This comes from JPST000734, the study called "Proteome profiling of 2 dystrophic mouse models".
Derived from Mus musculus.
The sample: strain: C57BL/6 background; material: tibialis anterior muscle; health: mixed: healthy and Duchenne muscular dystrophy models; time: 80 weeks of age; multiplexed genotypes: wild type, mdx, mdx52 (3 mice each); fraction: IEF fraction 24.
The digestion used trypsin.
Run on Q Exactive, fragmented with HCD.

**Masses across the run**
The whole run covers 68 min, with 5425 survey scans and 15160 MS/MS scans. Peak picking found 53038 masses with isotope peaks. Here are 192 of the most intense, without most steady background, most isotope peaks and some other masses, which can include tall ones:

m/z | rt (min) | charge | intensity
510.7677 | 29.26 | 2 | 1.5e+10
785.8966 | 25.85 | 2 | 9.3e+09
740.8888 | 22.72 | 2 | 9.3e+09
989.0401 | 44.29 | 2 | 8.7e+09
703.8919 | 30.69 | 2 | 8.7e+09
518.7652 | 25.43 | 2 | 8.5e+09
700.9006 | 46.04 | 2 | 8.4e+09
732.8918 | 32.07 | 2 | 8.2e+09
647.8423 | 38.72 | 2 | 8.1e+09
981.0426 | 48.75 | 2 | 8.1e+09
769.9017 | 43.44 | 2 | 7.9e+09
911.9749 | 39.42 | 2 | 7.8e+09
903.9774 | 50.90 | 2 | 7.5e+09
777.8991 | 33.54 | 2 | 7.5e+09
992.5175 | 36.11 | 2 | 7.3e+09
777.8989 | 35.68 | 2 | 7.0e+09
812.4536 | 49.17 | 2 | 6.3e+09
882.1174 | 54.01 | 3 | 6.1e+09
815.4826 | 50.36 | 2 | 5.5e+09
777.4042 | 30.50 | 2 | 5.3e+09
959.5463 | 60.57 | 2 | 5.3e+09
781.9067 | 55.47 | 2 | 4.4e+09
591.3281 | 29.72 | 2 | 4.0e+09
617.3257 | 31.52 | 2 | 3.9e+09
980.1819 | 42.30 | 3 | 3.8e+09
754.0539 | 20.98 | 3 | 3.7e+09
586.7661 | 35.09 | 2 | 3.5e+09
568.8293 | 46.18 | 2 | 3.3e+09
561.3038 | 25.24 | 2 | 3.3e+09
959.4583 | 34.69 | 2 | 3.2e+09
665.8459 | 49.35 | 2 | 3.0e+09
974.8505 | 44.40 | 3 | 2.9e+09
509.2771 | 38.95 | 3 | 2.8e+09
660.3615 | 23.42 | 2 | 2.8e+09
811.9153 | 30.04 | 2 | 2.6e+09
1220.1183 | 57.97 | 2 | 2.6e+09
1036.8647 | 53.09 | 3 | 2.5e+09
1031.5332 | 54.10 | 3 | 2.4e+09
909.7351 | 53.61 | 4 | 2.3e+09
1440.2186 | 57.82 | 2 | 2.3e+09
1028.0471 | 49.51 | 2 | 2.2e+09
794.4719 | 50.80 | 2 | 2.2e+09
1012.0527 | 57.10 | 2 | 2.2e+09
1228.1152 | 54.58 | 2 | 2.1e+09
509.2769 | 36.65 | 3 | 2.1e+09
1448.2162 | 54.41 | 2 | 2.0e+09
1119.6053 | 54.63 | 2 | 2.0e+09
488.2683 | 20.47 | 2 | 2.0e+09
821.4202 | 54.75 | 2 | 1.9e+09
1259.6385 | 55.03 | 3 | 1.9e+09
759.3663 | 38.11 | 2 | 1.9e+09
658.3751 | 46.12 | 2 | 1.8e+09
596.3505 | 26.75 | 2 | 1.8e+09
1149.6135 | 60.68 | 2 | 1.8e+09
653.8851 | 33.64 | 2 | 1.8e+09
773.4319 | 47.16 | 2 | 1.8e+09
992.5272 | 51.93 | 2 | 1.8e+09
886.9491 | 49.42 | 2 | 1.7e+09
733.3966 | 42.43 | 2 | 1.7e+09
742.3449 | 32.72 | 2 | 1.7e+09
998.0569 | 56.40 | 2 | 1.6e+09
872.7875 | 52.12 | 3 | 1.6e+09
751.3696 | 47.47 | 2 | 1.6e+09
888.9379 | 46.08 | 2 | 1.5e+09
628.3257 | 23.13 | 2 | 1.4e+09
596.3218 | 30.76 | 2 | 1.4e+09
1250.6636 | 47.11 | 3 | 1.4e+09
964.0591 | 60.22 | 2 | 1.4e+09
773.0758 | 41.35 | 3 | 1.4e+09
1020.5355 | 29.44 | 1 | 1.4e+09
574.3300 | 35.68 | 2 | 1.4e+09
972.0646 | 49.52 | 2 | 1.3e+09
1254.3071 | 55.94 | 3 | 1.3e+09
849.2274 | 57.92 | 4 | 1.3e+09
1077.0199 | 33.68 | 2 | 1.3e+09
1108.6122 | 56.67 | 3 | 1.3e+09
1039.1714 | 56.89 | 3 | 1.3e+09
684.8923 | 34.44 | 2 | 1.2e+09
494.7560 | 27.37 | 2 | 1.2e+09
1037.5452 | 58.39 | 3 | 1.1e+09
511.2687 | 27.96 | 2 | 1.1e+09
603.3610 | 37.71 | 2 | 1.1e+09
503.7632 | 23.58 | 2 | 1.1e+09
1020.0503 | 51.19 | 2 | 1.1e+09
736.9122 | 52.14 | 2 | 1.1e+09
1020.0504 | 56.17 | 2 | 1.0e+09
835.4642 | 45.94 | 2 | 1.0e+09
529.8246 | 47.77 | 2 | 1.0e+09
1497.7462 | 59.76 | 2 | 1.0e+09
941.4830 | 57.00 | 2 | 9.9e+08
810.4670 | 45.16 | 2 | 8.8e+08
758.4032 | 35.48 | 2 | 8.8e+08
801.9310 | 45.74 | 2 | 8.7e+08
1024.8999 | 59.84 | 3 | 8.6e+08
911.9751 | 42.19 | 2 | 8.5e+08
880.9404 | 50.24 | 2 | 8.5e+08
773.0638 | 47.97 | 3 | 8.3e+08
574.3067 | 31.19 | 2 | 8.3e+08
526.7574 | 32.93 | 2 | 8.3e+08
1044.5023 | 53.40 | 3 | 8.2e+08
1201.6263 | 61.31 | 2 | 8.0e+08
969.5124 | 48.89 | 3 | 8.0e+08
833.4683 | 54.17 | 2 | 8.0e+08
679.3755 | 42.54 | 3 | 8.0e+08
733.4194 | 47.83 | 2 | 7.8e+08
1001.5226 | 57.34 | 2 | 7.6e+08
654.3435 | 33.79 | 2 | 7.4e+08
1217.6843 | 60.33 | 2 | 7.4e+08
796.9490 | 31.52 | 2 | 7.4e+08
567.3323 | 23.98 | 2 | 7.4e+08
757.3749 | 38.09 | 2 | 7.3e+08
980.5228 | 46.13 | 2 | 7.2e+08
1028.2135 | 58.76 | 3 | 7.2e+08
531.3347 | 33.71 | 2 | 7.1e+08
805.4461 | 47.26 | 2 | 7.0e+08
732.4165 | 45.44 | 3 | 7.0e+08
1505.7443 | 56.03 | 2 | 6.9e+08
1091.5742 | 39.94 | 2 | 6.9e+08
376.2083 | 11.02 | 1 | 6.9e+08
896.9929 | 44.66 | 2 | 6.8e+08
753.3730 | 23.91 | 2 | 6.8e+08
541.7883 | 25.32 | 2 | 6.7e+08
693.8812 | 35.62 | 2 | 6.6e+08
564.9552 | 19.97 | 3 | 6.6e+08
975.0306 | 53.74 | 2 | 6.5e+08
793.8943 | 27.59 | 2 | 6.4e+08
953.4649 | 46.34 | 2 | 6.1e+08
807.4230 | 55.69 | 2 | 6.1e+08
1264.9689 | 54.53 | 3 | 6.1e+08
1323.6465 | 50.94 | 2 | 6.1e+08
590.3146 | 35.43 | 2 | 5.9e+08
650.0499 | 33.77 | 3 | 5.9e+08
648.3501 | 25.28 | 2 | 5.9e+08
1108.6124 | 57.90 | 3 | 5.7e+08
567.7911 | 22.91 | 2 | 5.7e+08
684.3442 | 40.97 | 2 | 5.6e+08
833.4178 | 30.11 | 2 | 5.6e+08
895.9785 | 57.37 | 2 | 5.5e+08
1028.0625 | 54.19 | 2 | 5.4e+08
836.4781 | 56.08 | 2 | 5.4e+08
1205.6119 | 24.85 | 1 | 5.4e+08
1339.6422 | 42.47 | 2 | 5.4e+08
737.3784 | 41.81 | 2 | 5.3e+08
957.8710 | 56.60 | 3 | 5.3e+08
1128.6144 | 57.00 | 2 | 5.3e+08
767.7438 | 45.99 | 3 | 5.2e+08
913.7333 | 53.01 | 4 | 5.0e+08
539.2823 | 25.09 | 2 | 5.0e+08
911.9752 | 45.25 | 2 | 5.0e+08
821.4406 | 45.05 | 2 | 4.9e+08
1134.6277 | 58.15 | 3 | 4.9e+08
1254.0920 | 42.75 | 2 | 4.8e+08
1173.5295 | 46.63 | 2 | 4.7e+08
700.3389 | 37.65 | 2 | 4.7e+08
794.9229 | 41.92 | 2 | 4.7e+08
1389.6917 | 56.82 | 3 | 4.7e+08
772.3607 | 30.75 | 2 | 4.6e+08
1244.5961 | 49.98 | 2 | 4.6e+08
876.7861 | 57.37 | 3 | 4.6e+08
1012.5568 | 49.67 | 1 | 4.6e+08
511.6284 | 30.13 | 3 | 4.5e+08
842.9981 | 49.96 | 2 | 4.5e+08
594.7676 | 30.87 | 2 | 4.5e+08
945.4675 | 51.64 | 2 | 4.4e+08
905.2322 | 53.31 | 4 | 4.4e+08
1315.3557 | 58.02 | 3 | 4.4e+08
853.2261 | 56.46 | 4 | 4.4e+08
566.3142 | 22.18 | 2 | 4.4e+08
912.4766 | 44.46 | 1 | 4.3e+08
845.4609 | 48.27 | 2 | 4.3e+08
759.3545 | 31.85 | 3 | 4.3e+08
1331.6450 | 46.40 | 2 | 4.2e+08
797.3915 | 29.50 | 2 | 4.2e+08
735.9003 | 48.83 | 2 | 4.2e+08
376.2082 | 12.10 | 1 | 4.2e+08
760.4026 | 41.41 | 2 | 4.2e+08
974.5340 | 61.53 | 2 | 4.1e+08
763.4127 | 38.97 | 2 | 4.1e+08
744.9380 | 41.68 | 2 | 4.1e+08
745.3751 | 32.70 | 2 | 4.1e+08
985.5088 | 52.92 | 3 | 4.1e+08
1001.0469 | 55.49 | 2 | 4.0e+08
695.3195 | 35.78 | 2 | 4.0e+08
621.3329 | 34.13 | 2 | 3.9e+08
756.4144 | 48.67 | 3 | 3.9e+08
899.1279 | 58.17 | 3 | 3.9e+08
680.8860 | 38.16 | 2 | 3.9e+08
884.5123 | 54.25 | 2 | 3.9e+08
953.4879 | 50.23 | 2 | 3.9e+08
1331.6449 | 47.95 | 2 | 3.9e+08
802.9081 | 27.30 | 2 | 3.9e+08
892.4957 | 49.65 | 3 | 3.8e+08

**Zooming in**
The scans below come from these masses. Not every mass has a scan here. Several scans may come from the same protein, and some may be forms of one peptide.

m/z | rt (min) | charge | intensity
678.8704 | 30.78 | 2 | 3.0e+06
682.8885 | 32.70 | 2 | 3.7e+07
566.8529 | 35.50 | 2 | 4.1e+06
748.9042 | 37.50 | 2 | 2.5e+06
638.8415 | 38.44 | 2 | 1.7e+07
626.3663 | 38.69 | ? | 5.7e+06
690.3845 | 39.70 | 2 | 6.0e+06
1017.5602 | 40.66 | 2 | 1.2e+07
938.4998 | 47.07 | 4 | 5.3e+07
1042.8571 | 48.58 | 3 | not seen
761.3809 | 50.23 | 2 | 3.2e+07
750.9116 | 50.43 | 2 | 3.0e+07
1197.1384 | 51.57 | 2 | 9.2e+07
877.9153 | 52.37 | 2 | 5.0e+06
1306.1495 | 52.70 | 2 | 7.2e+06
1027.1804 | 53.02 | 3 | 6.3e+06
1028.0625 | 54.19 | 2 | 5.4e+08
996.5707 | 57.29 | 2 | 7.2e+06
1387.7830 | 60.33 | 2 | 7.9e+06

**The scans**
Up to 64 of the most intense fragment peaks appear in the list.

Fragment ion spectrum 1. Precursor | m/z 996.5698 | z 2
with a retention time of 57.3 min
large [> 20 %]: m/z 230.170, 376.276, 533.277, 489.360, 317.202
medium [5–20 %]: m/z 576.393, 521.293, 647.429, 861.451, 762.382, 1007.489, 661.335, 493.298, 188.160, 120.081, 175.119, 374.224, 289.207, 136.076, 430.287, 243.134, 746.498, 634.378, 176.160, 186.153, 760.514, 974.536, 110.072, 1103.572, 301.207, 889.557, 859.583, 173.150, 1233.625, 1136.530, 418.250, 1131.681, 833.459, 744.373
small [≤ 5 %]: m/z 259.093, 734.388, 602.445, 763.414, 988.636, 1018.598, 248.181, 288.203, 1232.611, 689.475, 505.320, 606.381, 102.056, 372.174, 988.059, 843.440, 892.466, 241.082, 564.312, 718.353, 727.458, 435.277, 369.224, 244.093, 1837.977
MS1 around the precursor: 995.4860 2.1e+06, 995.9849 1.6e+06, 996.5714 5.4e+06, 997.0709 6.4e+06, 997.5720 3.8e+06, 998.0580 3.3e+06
Fragment assignments: {"imm(E)": 102.056, "intact tag": 230.170, "internal EE-H2O": 241.082, "internal LE": 243.134, "internal DQ": 244.093, "internal EE": 259.093, "a(1)": 289.207, "b(1)": 317.202, "internal LEE": 372.174, "y(1)": 376.276, "b(2)": 418.250, "y(2)": 489.360, "b(3)": 533.277, "y(3)": 576.393, "y(4)": 647.429, "b(4)": 661.335, "a(5)": 734.388, "b(5)-H2O": 744.373, "y(5)": 760.514, "b(5)": 762.382, "a(6)": 833.459, "b(6)-H2O": 843.440, "b(6)": 861.451, "y(6)": 889.557, "b(7)": 974.536, "precursor-NH3²⁺": 988.059, "y(7)": 1018.598, "b(8)": 1103.572, "y(8)": 1131.681, "b(9)": 1232.611, "b(9) M+1": 1233.625}
Proposed peptides:
1) [TMT6plex]-STDQTVLEELASIK[TMT6plex] (99%)
Source protein: Ran-binding protein 9 (Ranbp9, P69566)

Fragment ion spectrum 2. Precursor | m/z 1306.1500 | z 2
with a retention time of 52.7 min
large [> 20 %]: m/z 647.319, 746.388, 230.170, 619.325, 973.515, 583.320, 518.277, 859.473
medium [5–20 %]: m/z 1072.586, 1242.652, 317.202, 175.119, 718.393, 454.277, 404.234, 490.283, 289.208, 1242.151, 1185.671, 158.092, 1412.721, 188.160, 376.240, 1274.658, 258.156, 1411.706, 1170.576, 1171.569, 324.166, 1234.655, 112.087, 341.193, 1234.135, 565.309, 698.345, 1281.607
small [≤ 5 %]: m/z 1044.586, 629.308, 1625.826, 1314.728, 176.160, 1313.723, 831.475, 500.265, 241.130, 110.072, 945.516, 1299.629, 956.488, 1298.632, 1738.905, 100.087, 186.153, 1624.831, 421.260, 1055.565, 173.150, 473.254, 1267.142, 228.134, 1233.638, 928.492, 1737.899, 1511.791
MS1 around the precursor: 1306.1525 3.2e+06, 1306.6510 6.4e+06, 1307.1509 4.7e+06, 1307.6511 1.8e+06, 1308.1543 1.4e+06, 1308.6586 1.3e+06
Fragment assignments: {"imm(R-NH3)": 112.087, "y(1)-NH3": 158.092, "y(1)": 175.119, "internal LN": 228.134, "intact tag": 230.170, "y(2)-CH4SO": 258.156, "a(1)": 289.208, "b(1)": 317.202, "a(2)": 376.240, "b(2)": 404.234, "a(3)": 490.283, "b(3)-H2O": 500.265, "b(3)": 518.277, "a(4)": 619.325, "b(4)-H2O": 629.308, "b(4)": 647.319, "a(5)": 718.393, "b(5)": 746.388, "a(6)": 831.475, "b(6)": 859.473, "a(7)": 945.516, "b(7)-NH3": 956.488, "b(7)": 973.515, "a(8)": 1044.586, "b(8)-NH3": 1055.565, "b(8)": 1072.586, "b(9)": 1185.671, "b(10)": 1313.723, "b(10) M+1": 1314.728}
Proposed peptides:
1) [TMT6plex]-SSNEVLNVIQGNTTVDELM[Oxidation]M[Oxidation]R (99%)
Source protein: FAS-associated factor 1 (Faf1, P54731)

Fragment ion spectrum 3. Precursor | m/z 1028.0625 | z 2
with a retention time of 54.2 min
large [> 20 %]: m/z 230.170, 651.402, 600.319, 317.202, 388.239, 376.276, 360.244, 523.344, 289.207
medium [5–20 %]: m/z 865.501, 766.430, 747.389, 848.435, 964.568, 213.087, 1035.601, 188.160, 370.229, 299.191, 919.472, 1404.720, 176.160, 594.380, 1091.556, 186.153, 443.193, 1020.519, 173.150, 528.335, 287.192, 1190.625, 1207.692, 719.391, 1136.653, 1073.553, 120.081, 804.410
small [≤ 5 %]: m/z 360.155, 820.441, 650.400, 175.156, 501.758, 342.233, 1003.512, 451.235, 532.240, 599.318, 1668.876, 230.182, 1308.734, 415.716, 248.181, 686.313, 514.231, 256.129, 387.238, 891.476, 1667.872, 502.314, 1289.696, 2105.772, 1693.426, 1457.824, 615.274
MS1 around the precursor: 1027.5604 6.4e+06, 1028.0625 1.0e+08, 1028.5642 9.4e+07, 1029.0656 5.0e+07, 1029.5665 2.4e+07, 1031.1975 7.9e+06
Fragment assignments: {"imm(F)": 120.081, "internal PD": 213.087, "intact tag": 230.170, "a(1)": 289.207, "b(1)": 317.202, "internal PDF": 360.155, "a(2)": 360.244, "b(2)-H2O": 370.229, "y(1)": 376.276, "b(2)": 388.239, "y(2)": 523.344, "internal PDFTA": 532.240, "y(3)": 594.380, "b(4)": 600.319, "y(4)": 651.402, "a(5)": 719.391, "b(5)": 747.389, "y(5)": 766.430, "a(6)": 820.441, "b(6)": 848.435, "y(6)": 865.501, "a(7)": 891.476, "b(7)": 919.472, "y(7)": 964.568, "b(8)": 1020.519, "y(8)": 1035.601, "b(9)-H2O": 1073.553, "b(9)": 1091.556, "y(9)": 1136.653, "b(10)": 1190.625, "y(10)": 1207.692, "b(11)": 1289.696, "y(11)": 1308.734, "b(12)": 1404.720, "y(14)": 1667.872, "y(14) M+1": 1668.876}
Proposed peptides:
1) [TMT6plex]-SAPDFTATAVVDGAFK[TMT6plex] (99%)
Source protein: Peroxiredoxin-2 (Prdx2, Q61171)

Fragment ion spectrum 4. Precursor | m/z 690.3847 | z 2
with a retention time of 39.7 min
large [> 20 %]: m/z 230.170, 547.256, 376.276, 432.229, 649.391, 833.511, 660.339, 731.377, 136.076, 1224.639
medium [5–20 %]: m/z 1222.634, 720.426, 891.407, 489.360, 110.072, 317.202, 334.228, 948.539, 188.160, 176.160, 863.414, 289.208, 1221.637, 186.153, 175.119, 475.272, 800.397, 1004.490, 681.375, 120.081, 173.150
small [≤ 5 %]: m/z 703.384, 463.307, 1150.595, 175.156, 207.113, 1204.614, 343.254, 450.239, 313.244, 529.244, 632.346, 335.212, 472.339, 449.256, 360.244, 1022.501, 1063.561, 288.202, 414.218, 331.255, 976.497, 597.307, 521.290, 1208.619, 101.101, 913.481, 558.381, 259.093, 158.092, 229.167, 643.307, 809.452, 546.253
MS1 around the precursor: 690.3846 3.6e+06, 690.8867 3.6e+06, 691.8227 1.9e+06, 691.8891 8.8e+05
Fragment assignments: {"intact tag": 230.170, "a(1)": 289.208, "b(1)": 317.202, "y(1)": 376.276, "b(2)-H2O": 414.218, "b(2)": 432.229, "y(2)": 489.360, "b(3)-H2O": 529.244, "b(3)": 547.256, "a(4)": 632.346, "y(3)": 649.391, "b(4)": 660.339, "precursor-H2O²⁺": 681.375, "a(5)": 703.384, "y(4)": 720.426, "b(5)": 731.377, "y(5)": 833.511, "a(6)": 863.414, "b(6)": 891.407, "y(6)": 948.539, "a(7)": 976.497, "b(7)": 1004.490, "y(7)": 1063.561}
Proposed peptides:
1) [TMT6plex]-SDDLAC[Carbamidomethyl]LK[TMT6plex] (99%)
Source protein: NAD-dependent protein lipoamidase sirtuin-4, mitochondrial (Sirt4, Q8R216)

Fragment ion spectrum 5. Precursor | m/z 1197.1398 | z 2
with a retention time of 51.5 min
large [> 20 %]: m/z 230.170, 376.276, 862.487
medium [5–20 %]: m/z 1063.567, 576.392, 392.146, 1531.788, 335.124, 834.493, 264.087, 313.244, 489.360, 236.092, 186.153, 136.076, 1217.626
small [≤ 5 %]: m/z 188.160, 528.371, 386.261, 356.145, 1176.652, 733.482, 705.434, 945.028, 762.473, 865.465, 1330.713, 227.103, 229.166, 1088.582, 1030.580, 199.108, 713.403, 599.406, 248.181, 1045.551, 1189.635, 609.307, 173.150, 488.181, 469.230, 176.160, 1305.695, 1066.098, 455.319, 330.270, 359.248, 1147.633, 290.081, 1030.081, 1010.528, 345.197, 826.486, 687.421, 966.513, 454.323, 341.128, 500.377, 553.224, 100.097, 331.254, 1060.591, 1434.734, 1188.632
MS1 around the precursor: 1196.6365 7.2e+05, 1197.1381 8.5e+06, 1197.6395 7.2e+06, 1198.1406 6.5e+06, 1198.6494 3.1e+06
Fragment assignments: {"imm(Y)": 136.076, "intact tag": 230.170, "internal PEE": 356.145, "y(1)-NH3": 359.248, "y(1)": 376.276, "internal PEEL": 469.230, "internal PTC[Carbamidomethyl]E": 488.181, "y(2)": 489.360, "y(3)": 576.392, "y(4)-H2O": 687.421, "y(4)": 705.434, "a(5)": 834.493, "b(5)": 862.487, "y(5)": 865.465, "y(6)": 966.513, "y(7)-H2O": 1045.551, "a(7)": 1060.591, "y(7)": 1063.567, "b(7)": 1088.582, "y(8)": 1176.652, "precursor-NH3²⁺": 1188.632, "a(8)": 1189.635, "b(8)": 1217.626, "y(9)": 1305.695, "b(9)": 1330.713, "y(10)": 1434.734, "y(11)": 1531.788}
Proposed peptides:
1) [TMT6plex]-YAGLK[Succinyl]PEELPTC[Carbamidomethyl]ESLK[TMT6plex] (90%)
Source protein: Phosphoglycerate mutase 2 (Pgam2, O70250)

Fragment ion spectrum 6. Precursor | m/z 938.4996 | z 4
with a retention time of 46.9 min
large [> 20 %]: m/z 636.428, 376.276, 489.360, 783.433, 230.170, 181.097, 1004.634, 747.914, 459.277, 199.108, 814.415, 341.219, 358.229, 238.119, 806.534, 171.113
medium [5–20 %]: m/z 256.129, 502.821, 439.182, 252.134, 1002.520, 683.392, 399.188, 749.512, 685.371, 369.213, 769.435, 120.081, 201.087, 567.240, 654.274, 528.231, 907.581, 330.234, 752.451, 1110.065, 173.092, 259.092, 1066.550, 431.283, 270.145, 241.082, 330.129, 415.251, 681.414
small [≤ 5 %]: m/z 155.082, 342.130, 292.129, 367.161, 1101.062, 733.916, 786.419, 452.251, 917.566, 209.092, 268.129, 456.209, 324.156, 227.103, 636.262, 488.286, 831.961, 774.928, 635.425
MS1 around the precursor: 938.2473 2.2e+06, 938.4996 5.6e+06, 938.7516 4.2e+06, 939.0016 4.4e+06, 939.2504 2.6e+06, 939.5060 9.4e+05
Fragment assignments: none
Proposed peptides: no peptide assigned

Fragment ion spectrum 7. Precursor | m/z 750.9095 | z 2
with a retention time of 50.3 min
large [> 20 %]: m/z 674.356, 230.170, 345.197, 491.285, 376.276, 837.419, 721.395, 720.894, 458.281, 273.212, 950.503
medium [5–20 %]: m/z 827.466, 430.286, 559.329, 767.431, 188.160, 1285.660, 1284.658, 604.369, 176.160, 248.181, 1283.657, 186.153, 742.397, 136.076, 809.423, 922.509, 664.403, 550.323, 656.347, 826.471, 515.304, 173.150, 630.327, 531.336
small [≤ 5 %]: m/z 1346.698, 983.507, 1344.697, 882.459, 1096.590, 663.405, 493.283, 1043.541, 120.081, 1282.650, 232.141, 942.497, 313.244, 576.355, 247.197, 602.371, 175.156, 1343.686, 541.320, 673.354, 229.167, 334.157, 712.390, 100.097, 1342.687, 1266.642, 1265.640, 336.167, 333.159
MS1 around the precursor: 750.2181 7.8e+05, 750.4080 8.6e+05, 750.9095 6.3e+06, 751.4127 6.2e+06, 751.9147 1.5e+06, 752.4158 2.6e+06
Fragment assignments: {"intact tag": 230.170, "b(1)": 345.197, "y(1)": 376.276, "a(2)": 430.286, "b(2)": 458.281, "a(3)": 559.329, "b(4)-H2O": 656.347, "b(4)": 674.356, "precursor-NH3²⁺": 742.397, "b(6)": 882.459, "y(7)": 1043.541}
Proposed peptides:
1) [TMT6plex]-DIESHAENK[TMT6plex] (90%)
Source protein: Chromatin-remodeling ATPase INO80 (Ino80, Q6ZPV2)

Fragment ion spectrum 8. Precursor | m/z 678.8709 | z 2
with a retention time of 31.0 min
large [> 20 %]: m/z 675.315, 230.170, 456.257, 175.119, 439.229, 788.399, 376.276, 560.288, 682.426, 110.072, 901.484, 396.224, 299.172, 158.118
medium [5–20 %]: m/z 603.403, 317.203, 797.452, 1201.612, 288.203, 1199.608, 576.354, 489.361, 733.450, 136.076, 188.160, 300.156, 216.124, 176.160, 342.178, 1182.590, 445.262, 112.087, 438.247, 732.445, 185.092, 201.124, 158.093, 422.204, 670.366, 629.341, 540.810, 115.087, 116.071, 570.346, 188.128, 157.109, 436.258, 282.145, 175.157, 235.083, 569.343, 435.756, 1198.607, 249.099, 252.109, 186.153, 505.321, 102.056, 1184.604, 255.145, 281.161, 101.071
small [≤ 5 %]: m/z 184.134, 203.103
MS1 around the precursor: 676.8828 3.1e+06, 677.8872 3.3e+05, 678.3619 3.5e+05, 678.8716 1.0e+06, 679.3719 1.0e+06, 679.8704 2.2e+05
Fragment assignments: {"imm(Q)": 101.071, "imm(R-NH3)": 112.087, "y(1)-H2O": 157.109, "y(1)-NH3": 158.093, "y(1)": 175.119, "internal PS": 185.092, "intact tag": 230.170, "internal PPS": 282.145, "b(1)": 317.203, "y(3)-NH3": 342.178, "y(4)-H2O": 438.247, "y(4)-NH3": 439.229, "b(2)": 445.262, "y(4)": 456.257, "b(3)": 560.288, "y(5)": 569.343, "b(4)": 675.315, "y(6)": 682.426, "b(5)": 788.399, "y(7)": 797.452, "b(6)": 901.484}
Proposed peptides:
1) [TMT6plex]-SQDDIIPPSR (99%)
Source protein: Collagen alpha-1(XIV) chain (Col14a1, Q80X19)

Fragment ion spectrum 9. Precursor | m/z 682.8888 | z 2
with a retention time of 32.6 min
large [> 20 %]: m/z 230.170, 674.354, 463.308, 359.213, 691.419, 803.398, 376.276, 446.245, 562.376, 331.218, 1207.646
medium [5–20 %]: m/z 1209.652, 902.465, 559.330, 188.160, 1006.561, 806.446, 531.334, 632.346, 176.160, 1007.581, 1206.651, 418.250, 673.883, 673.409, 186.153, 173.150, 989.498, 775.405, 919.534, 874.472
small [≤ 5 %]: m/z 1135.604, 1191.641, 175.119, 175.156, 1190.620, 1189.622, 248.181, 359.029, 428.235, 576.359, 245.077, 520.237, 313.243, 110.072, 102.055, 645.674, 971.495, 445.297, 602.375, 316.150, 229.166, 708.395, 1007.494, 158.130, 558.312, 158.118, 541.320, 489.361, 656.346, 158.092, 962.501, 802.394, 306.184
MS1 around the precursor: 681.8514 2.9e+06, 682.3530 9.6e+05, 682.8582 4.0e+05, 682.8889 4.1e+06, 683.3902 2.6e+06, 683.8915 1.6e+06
Fragment assignments: {"imm(E)": 102.055, "intact tag": 230.170, "internal DE": 245.077, "internal SLD": 316.150, "a(1)": 331.218, "b(1)": 359.213, "y(1)": 376.276, "a(2)": 418.250, "b(2)-H2O": 428.235, "y(2)-H2O": 445.297, "b(2)": 446.245, "y(2)": 463.308, "a(3)": 531.334, "b(3)-H2O": 541.320, "b(3)": 559.330, "y(3)": 562.376, "b(4)-H2O": 656.346, "y(4)-H2O": 673.409, "precursor-H2O²⁺": 673.883, "b(4)": 674.354, "y(4)": 691.419, "a(5)": 775.405, "b(5)": 803.398, "y(5)": 806.446, "a(6)": 874.472, "b(6)": 902.465, "y(6)": 919.534, "b(7)-H2O": 971.495, "b(7)": 989.498, "y(7)": 1006.561}
Proposed peptides:
1) [TMT6plex]-ESLDEVSK[TMT6plex] (99%)
Source protein: Mitochondrial import inner membrane translocase subunit TIM44 (Timm44, O35857)

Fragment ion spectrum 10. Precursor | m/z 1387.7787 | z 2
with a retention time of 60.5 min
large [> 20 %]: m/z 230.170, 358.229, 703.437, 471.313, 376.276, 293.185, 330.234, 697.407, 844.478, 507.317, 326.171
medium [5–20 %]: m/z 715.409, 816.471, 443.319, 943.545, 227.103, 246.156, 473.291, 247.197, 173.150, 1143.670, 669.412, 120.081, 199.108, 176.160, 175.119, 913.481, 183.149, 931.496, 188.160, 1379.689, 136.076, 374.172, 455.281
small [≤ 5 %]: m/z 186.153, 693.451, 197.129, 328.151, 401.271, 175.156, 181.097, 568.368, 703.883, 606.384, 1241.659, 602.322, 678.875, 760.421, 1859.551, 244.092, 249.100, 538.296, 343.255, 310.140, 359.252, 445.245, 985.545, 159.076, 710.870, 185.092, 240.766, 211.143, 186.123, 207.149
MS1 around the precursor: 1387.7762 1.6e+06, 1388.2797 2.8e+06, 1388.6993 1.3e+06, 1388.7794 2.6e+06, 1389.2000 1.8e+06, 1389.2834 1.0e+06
Fragment assignments: {"imm(F)": 120.081, "imm(Y)": 136.076, "internal PT-H2O": 181.097, "internal LP-CO": 183.149, "internal VP": 197.129, "internal PT": 199.108, "internal LP": 211.143, "internal PE": 227.103, "intact tag": 230.170, "internal PTE-H2O": 310.140, "internal PLD": 326.171, "internal PTE": 328.151, "a(1)": 330.234, "b(1)": 358.229, "y(1)-NH3": 359.252, "internal PEF": 374.172, "y(1)": 376.276, "a(2)": 443.319, "b(2)": 471.313, "y(2)": 507.317, "b(3)": 568.368, "y(3)": 606.384, "a(4)": 669.412, "b(4)": 697.407, "y(4)": 703.437, "b(5)": 844.478, "b(6)": 943.545, "y(8)": 1143.670}
Proposed peptides:
1) [TMT6plex]-QLPEFVPLDYSIPTEIPVMK[TMT6plex] (99%)
Source protein: Large ribosomal subunit protein mL65 (Mrps30, Q9D0G0)

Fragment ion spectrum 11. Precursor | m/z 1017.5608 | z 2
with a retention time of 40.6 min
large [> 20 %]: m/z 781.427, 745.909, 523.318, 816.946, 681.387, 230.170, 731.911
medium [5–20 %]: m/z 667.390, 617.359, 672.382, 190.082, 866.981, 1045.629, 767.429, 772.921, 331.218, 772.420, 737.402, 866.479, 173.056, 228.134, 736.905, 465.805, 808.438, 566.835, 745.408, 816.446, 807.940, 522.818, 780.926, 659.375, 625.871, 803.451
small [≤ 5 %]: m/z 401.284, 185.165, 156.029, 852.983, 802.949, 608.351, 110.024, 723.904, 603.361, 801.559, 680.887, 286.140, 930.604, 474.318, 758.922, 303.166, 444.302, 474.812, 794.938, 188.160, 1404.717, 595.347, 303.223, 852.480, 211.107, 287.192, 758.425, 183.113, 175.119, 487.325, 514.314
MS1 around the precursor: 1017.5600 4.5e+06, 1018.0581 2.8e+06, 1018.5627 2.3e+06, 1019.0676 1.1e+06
Fragment assignments: {"y(2)-NH3": 173.056, "y(2)": 190.082, "internal LN": 228.134, "intact tag": 230.170, "y(3)-NH3": 286.140, "y(3)": 303.166, "a(1)": 303.223, "b(1)": 331.218, "b(2)": 444.302, "b(7)-H2O²⁺": 608.351, "b(7)²⁺": 617.359, "b(8)-H2O²⁺": 672.382, "b(8)²⁺": 681.387, "b(9)-H2O²⁺": 736.905, "b(9)-NH3²⁺": 737.402, "b(9)²⁺": 745.909, "b(10)-H2O²⁺": 772.420, "b(10)-NH3²⁺": 772.921, "b(10)²⁺": 781.427, "b(3)": 801.559, "b(11)-H2O²⁺": 807.940, "b(11)-NH3²⁺": 808.438, "b(11)²⁺": 816.946, "b(12)²⁺": 866.479, "b(12)²⁺ M+1": 866.981, "b(4)": 930.604, "b(5)": 1045.629}
Proposed peptides:
1) [TMT6plex]-TLK[TMT6plex]EDSTQEAAVLNG (99%)
Source protein: RNA-binding protein FXR1 (Fxr1, Q61584)

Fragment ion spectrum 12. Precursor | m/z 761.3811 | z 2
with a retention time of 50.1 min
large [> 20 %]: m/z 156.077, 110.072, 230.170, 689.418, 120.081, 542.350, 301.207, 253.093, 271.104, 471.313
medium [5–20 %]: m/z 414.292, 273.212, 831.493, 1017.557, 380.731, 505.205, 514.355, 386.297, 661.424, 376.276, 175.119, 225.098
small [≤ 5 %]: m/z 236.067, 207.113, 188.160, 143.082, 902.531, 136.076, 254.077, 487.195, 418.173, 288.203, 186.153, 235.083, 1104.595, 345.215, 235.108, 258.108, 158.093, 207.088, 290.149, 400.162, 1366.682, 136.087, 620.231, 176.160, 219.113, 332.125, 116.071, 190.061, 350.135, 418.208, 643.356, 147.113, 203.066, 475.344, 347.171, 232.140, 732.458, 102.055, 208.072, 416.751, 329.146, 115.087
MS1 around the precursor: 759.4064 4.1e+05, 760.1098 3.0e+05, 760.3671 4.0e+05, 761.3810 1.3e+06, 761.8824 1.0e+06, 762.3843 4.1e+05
Fragment assignments: {"imm(H)": 110.072, "internal AA-CO": 115.087, "imm(F)": 120.081, "internal AA": 143.082, "y(1)": 156.077, "internal DS": 203.066, "internal SF-CO": 207.113, "internal AF": 219.113, "intact tag": 230.170, "internal SF": 235.108, "y(2)-H2O": 253.093, "internal AAD": 258.108, "y(2)": 271.104, "a(1)": 273.212, "internal AFA": 290.149, "b(1)": 301.207, "internal AAAD": 329.146, "internal DSF-H2O": 332.125, "internal GAFA": 347.171, "internal DSF": 350.135, "a(2)": 386.297, "y(3)-H2O": 400.162, "b(2)": 414.292, "y(3)": 418.173, "b(3)": 471.313, "y(4)-H2O": 487.195, "y(4)": 505.205, "a(4)": 514.355, "b(4)": 542.350, "y(5)": 620.231, "a(5)": 661.424, "b(5)": 689.418, "b(7)": 831.493, "b(8)": 902.531, "b(9)": 1017.557, "b(10)": 1104.595, "b(12)": 1366.682}
Proposed peptides:
1) [TMT6plex]-AIGAFAAADSFDH (99%)
Source protein: Parvalbumin alpha (Pvalb, P32848)

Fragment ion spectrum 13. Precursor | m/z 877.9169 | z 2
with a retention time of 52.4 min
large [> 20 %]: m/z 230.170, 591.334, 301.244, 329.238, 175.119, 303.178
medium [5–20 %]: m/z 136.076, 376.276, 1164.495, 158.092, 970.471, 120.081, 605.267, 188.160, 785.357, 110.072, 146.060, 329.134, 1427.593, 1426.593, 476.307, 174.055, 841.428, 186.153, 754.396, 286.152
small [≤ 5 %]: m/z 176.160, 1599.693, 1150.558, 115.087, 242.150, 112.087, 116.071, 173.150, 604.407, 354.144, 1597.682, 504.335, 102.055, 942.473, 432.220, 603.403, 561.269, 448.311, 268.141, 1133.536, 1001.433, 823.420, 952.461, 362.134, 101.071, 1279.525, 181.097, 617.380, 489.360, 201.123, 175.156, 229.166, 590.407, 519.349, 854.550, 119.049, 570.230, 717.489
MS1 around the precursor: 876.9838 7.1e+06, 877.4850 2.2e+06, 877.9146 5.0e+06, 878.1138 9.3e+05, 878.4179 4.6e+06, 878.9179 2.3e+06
Fragment assignments: {"imm(E)": 102.055, "imm(R-NH3)": 112.087, "imm(F)": 120.081, "imm(Y)": 136.076, "y(1)-NH3": 158.092, "y(1)": 175.119, "intact tag": 230.170, "y(3)-NH3": 286.152, "a(1)": 301.244, "y(3)": 303.178, "b(1)": 329.238, "internal YW[Trp->Kynurenin]": 354.144, "y(4)": 432.220, "a(2)": 448.311, "b(2)": 476.307, "b(3)": 591.334, "y(5)-NH3": 605.267, "b(4)": 754.396, "y(6)": 785.357, "b(5)-H2O": 823.420, "b(5)": 841.428, "a(6)": 942.473, "b(6)-H2O": 952.461, "b(6)": 970.471, "y(8)": 1001.433, "b(7)": 1133.536, "y(9)": 1164.495, "y(10)": 1279.525, "y(11)": 1426.593, "y(11) M+1": 1427.593}
Proposed peptides:
1) [TMT6plex]-VFDYSEYW[Trp->Kynurenin]EGAR (90%)
Source protein: Pyruvate carboxylase, mitochondrial (Pc, Q05920)

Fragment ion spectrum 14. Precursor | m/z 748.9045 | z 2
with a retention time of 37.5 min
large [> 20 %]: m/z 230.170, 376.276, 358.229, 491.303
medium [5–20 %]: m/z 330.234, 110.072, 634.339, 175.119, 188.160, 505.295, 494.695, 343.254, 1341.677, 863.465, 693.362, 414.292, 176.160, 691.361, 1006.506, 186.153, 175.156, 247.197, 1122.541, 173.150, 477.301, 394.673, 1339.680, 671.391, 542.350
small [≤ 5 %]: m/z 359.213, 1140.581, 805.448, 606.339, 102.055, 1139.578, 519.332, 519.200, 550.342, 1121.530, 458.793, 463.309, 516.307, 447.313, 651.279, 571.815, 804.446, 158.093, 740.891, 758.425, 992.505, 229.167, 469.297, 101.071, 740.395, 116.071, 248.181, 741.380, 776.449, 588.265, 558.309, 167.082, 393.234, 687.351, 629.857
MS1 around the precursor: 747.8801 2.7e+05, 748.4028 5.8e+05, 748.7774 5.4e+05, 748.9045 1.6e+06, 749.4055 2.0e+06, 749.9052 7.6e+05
Fragment assignments: {"imm(Q)": 101.071, "imm(E)": 102.055, "intact tag": 230.170, "a(1)": 330.234, "b(1)": 358.229, "y(1)": 376.276, "a(2)": 477.301, "y(2)": 491.303, "b(2)": 505.295, "b(3)": 634.339, "b(4)": 691.361, "y(4)": 693.362, "precursor-NH3²⁺": 740.395, "precursor-NH3²⁺ M+1": 740.891, "a(5)": 776.449, "b(5)": 804.446, "y(6)": 863.465, "y(7)": 992.505, "b(7)": 1006.506, "b(8)": 1121.530, "y(8)": 1139.578, "y(8) M+1": 1140.581}
Proposed peptides:
1) [TMT6plex]-QFEGLSDDK[TMT6plex] (99%)
Source protein: Erlin-2 (Erlin2, Q8BFZ9)

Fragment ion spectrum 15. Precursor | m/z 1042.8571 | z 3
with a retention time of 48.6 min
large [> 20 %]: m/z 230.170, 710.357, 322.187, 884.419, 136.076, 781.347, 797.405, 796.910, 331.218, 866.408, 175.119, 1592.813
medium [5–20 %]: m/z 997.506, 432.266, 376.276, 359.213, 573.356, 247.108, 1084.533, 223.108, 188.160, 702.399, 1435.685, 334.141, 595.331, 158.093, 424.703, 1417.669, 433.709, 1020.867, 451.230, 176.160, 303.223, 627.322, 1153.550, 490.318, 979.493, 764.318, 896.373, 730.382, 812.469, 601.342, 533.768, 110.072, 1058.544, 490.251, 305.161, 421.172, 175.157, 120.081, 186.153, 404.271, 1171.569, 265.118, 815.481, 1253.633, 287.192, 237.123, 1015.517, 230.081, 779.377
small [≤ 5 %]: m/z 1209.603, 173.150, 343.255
Fragment assignments: {"imm(F)": 120.081, "imm(Y)": 136.076, "y(1)-NH3": 158.093, "y(1)": 175.119, "intact tag": 230.170, "internal TY-CO": 237.123, "internal TY-H2O": 247.108, "internal TY": 265.118, "a(1)": 303.223, "y(2)-NH3": 305.161, "y(2)": 322.187, "b(1)": 331.218, "a(2)": 404.271, "b(2)": 432.266, "y(3)": 451.230, "b(3)": 595.331, "y(8)²⁺": 627.322, "b(4)": 710.357, "y(6)-NH3": 764.318, "b(5)-H2O": 779.377, "y(6)": 781.347, "y(11)²⁺": 796.910, "y(11)²⁺ M+1": 797.405, "internal PLEK[TMT6plex]D": 812.469, "b(6)-H2O": 866.408, "b(6)": 884.419, "y(7)": 896.373, "b(7)-H2O": 979.493, "b(7)": 997.506, "b(8)": 1084.533, "b(9)-H2O": 1153.550, "b(9)": 1171.569, "y(8)": 1253.633, "b(11)-H2O": 1417.669, "b(11)": 1435.685, "y(11)": 1592.813}
Proposed peptides:
1) [TMT6plex]-TTYDSSLSSYTVPLEK[TMT6plex]DNSEEFR (99%)
Source protein: Ataxin-2-like protein (Atxn2l, Q7TQH0)

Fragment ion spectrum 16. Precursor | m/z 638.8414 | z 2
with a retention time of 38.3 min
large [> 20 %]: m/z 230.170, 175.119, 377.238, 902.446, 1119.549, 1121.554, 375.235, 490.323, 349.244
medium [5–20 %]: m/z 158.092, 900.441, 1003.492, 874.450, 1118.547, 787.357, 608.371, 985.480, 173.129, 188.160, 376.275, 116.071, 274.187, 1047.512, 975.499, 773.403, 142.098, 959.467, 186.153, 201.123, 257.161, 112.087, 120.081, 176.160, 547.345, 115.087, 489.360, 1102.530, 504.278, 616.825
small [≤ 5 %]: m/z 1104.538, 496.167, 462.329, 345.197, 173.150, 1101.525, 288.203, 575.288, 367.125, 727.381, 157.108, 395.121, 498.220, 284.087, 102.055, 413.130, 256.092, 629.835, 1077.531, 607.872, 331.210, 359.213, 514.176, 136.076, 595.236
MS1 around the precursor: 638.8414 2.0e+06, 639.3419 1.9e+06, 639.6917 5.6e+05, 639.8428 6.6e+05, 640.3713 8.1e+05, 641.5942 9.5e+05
Fragment assignments: {"imm(E)": 102.055, "imm(R-NH3)": 112.087, "imm(F)": 120.081, "y(1)-H2O": 157.108, "y(1)-NH3": 158.092, "internal TV-CO": 173.129, "y(1)": 175.119, "internal TV": 201.123, "intact tag": 230.170, "y(2)-NH3": 257.161, "y(2)": 274.187, "internal GD[Dehydrated]E": 284.087, "a(1)": 349.244, "y(3)": 375.235, "b(1)": 377.238, "internal GD[Dehydrated]EE": 413.130, "a(2)": 462.329, "b(2)": 490.323, "y(4)": 504.278, "b(3)": 547.345, "precursor-H2O²⁺": 629.835, "b(5)": 773.403, "y(7)": 787.357, "a(6)": 874.450, "y(8)": 900.441, "b(6)": 902.446, "a(7)": 975.499, "b(7)-H2O": 985.480, "b(7)": 1003.492}
Proposed peptides:
1) [TMT6plex]-FLGD[Dehydrated]EETVR (75%)
2) [TMT6plex]-FLGDE[Dehydrated]ETVR (15%)
Positional isomers that this scan does not fully resolve.
Source protein: Phosphoglycerate mutase 2 (Pgam2, O70250) (or a close relative)

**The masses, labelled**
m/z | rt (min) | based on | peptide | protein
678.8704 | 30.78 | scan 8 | [TMT6plex]-SQDDIIPPSR | Col14a1
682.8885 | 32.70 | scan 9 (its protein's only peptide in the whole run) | [TMT6plex]-ESLDEVSK[TMT6plex] | Timm44 (rests on one peptide)
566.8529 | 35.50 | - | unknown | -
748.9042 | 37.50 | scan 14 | [TMT6plex]-QFEGLSDDK[TMT6plex] | Erlin2
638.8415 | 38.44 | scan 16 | [TMT6plex]-FLGD[Dehydrated]EETVR (site uncertain) | Pgam2 (or a close relative)
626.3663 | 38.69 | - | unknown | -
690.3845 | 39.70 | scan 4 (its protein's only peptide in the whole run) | [TMT6plex]-SDDLAC[Carbamidomethyl]LK[TMT6plex] | Sirt4 (rests on one peptide)
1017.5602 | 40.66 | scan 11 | [TMT6plex]-TLK[TMT6plex]EDSTQEAAVLNG | Fxr1
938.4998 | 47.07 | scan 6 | unknown | -
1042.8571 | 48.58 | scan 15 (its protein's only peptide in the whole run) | [TMT6plex]-TTYDSSLSSYTVPLEK[TMT6plex]DNSEEFR | Atxn2l (rests on one peptide)
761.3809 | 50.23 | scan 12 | [TMT6plex]-AIGAFAAADSFDH | Pvalb
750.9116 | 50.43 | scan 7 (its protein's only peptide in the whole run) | [TMT6plex]-DIESHAENK[TMT6plex] | Ino80 (rests on one peptide)
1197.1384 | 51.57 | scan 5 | [TMT6plex]-YAGLK[Succinyl]PEELPTC[Carbamidomethyl]ESLK[TMT6plex] | Pgam2
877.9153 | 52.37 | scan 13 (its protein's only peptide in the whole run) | [TMT6plex]-VFDYSEYW[Trp->Kynurenin]EGAR | Pc (rests on one peptide)
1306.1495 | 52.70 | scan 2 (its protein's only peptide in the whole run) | [TMT6plex]-SSNEVLNVIQGNTTVDELM[Oxidation]M[Oxidation]R | Faf1 (rests on one peptide)
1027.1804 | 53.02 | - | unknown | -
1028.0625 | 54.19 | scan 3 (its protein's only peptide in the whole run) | [TMT6plex]-SAPDFTATAVVDGAFK[TMT6plex] | Prdx2 (rests on one peptide)
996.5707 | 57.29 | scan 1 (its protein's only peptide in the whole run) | [TMT6plex]-STDQTVLEELASIK[TMT6plex] | Ranbp9 (rests on one peptide)
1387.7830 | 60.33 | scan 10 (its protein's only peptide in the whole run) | [TMT6plex]-QLPEFVPLDYSIPTEIPVMK[TMT6plex] | Mrps30 (rests on one peptide)

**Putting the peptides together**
- Scans 5 and 16: 2 peptides of Phosphoglycerate mutase 2 (Pgam2, O70250). These scans cover residues 142-157 and 232-240 of its 253 residues. 1 of the peptides could also come from a close relative.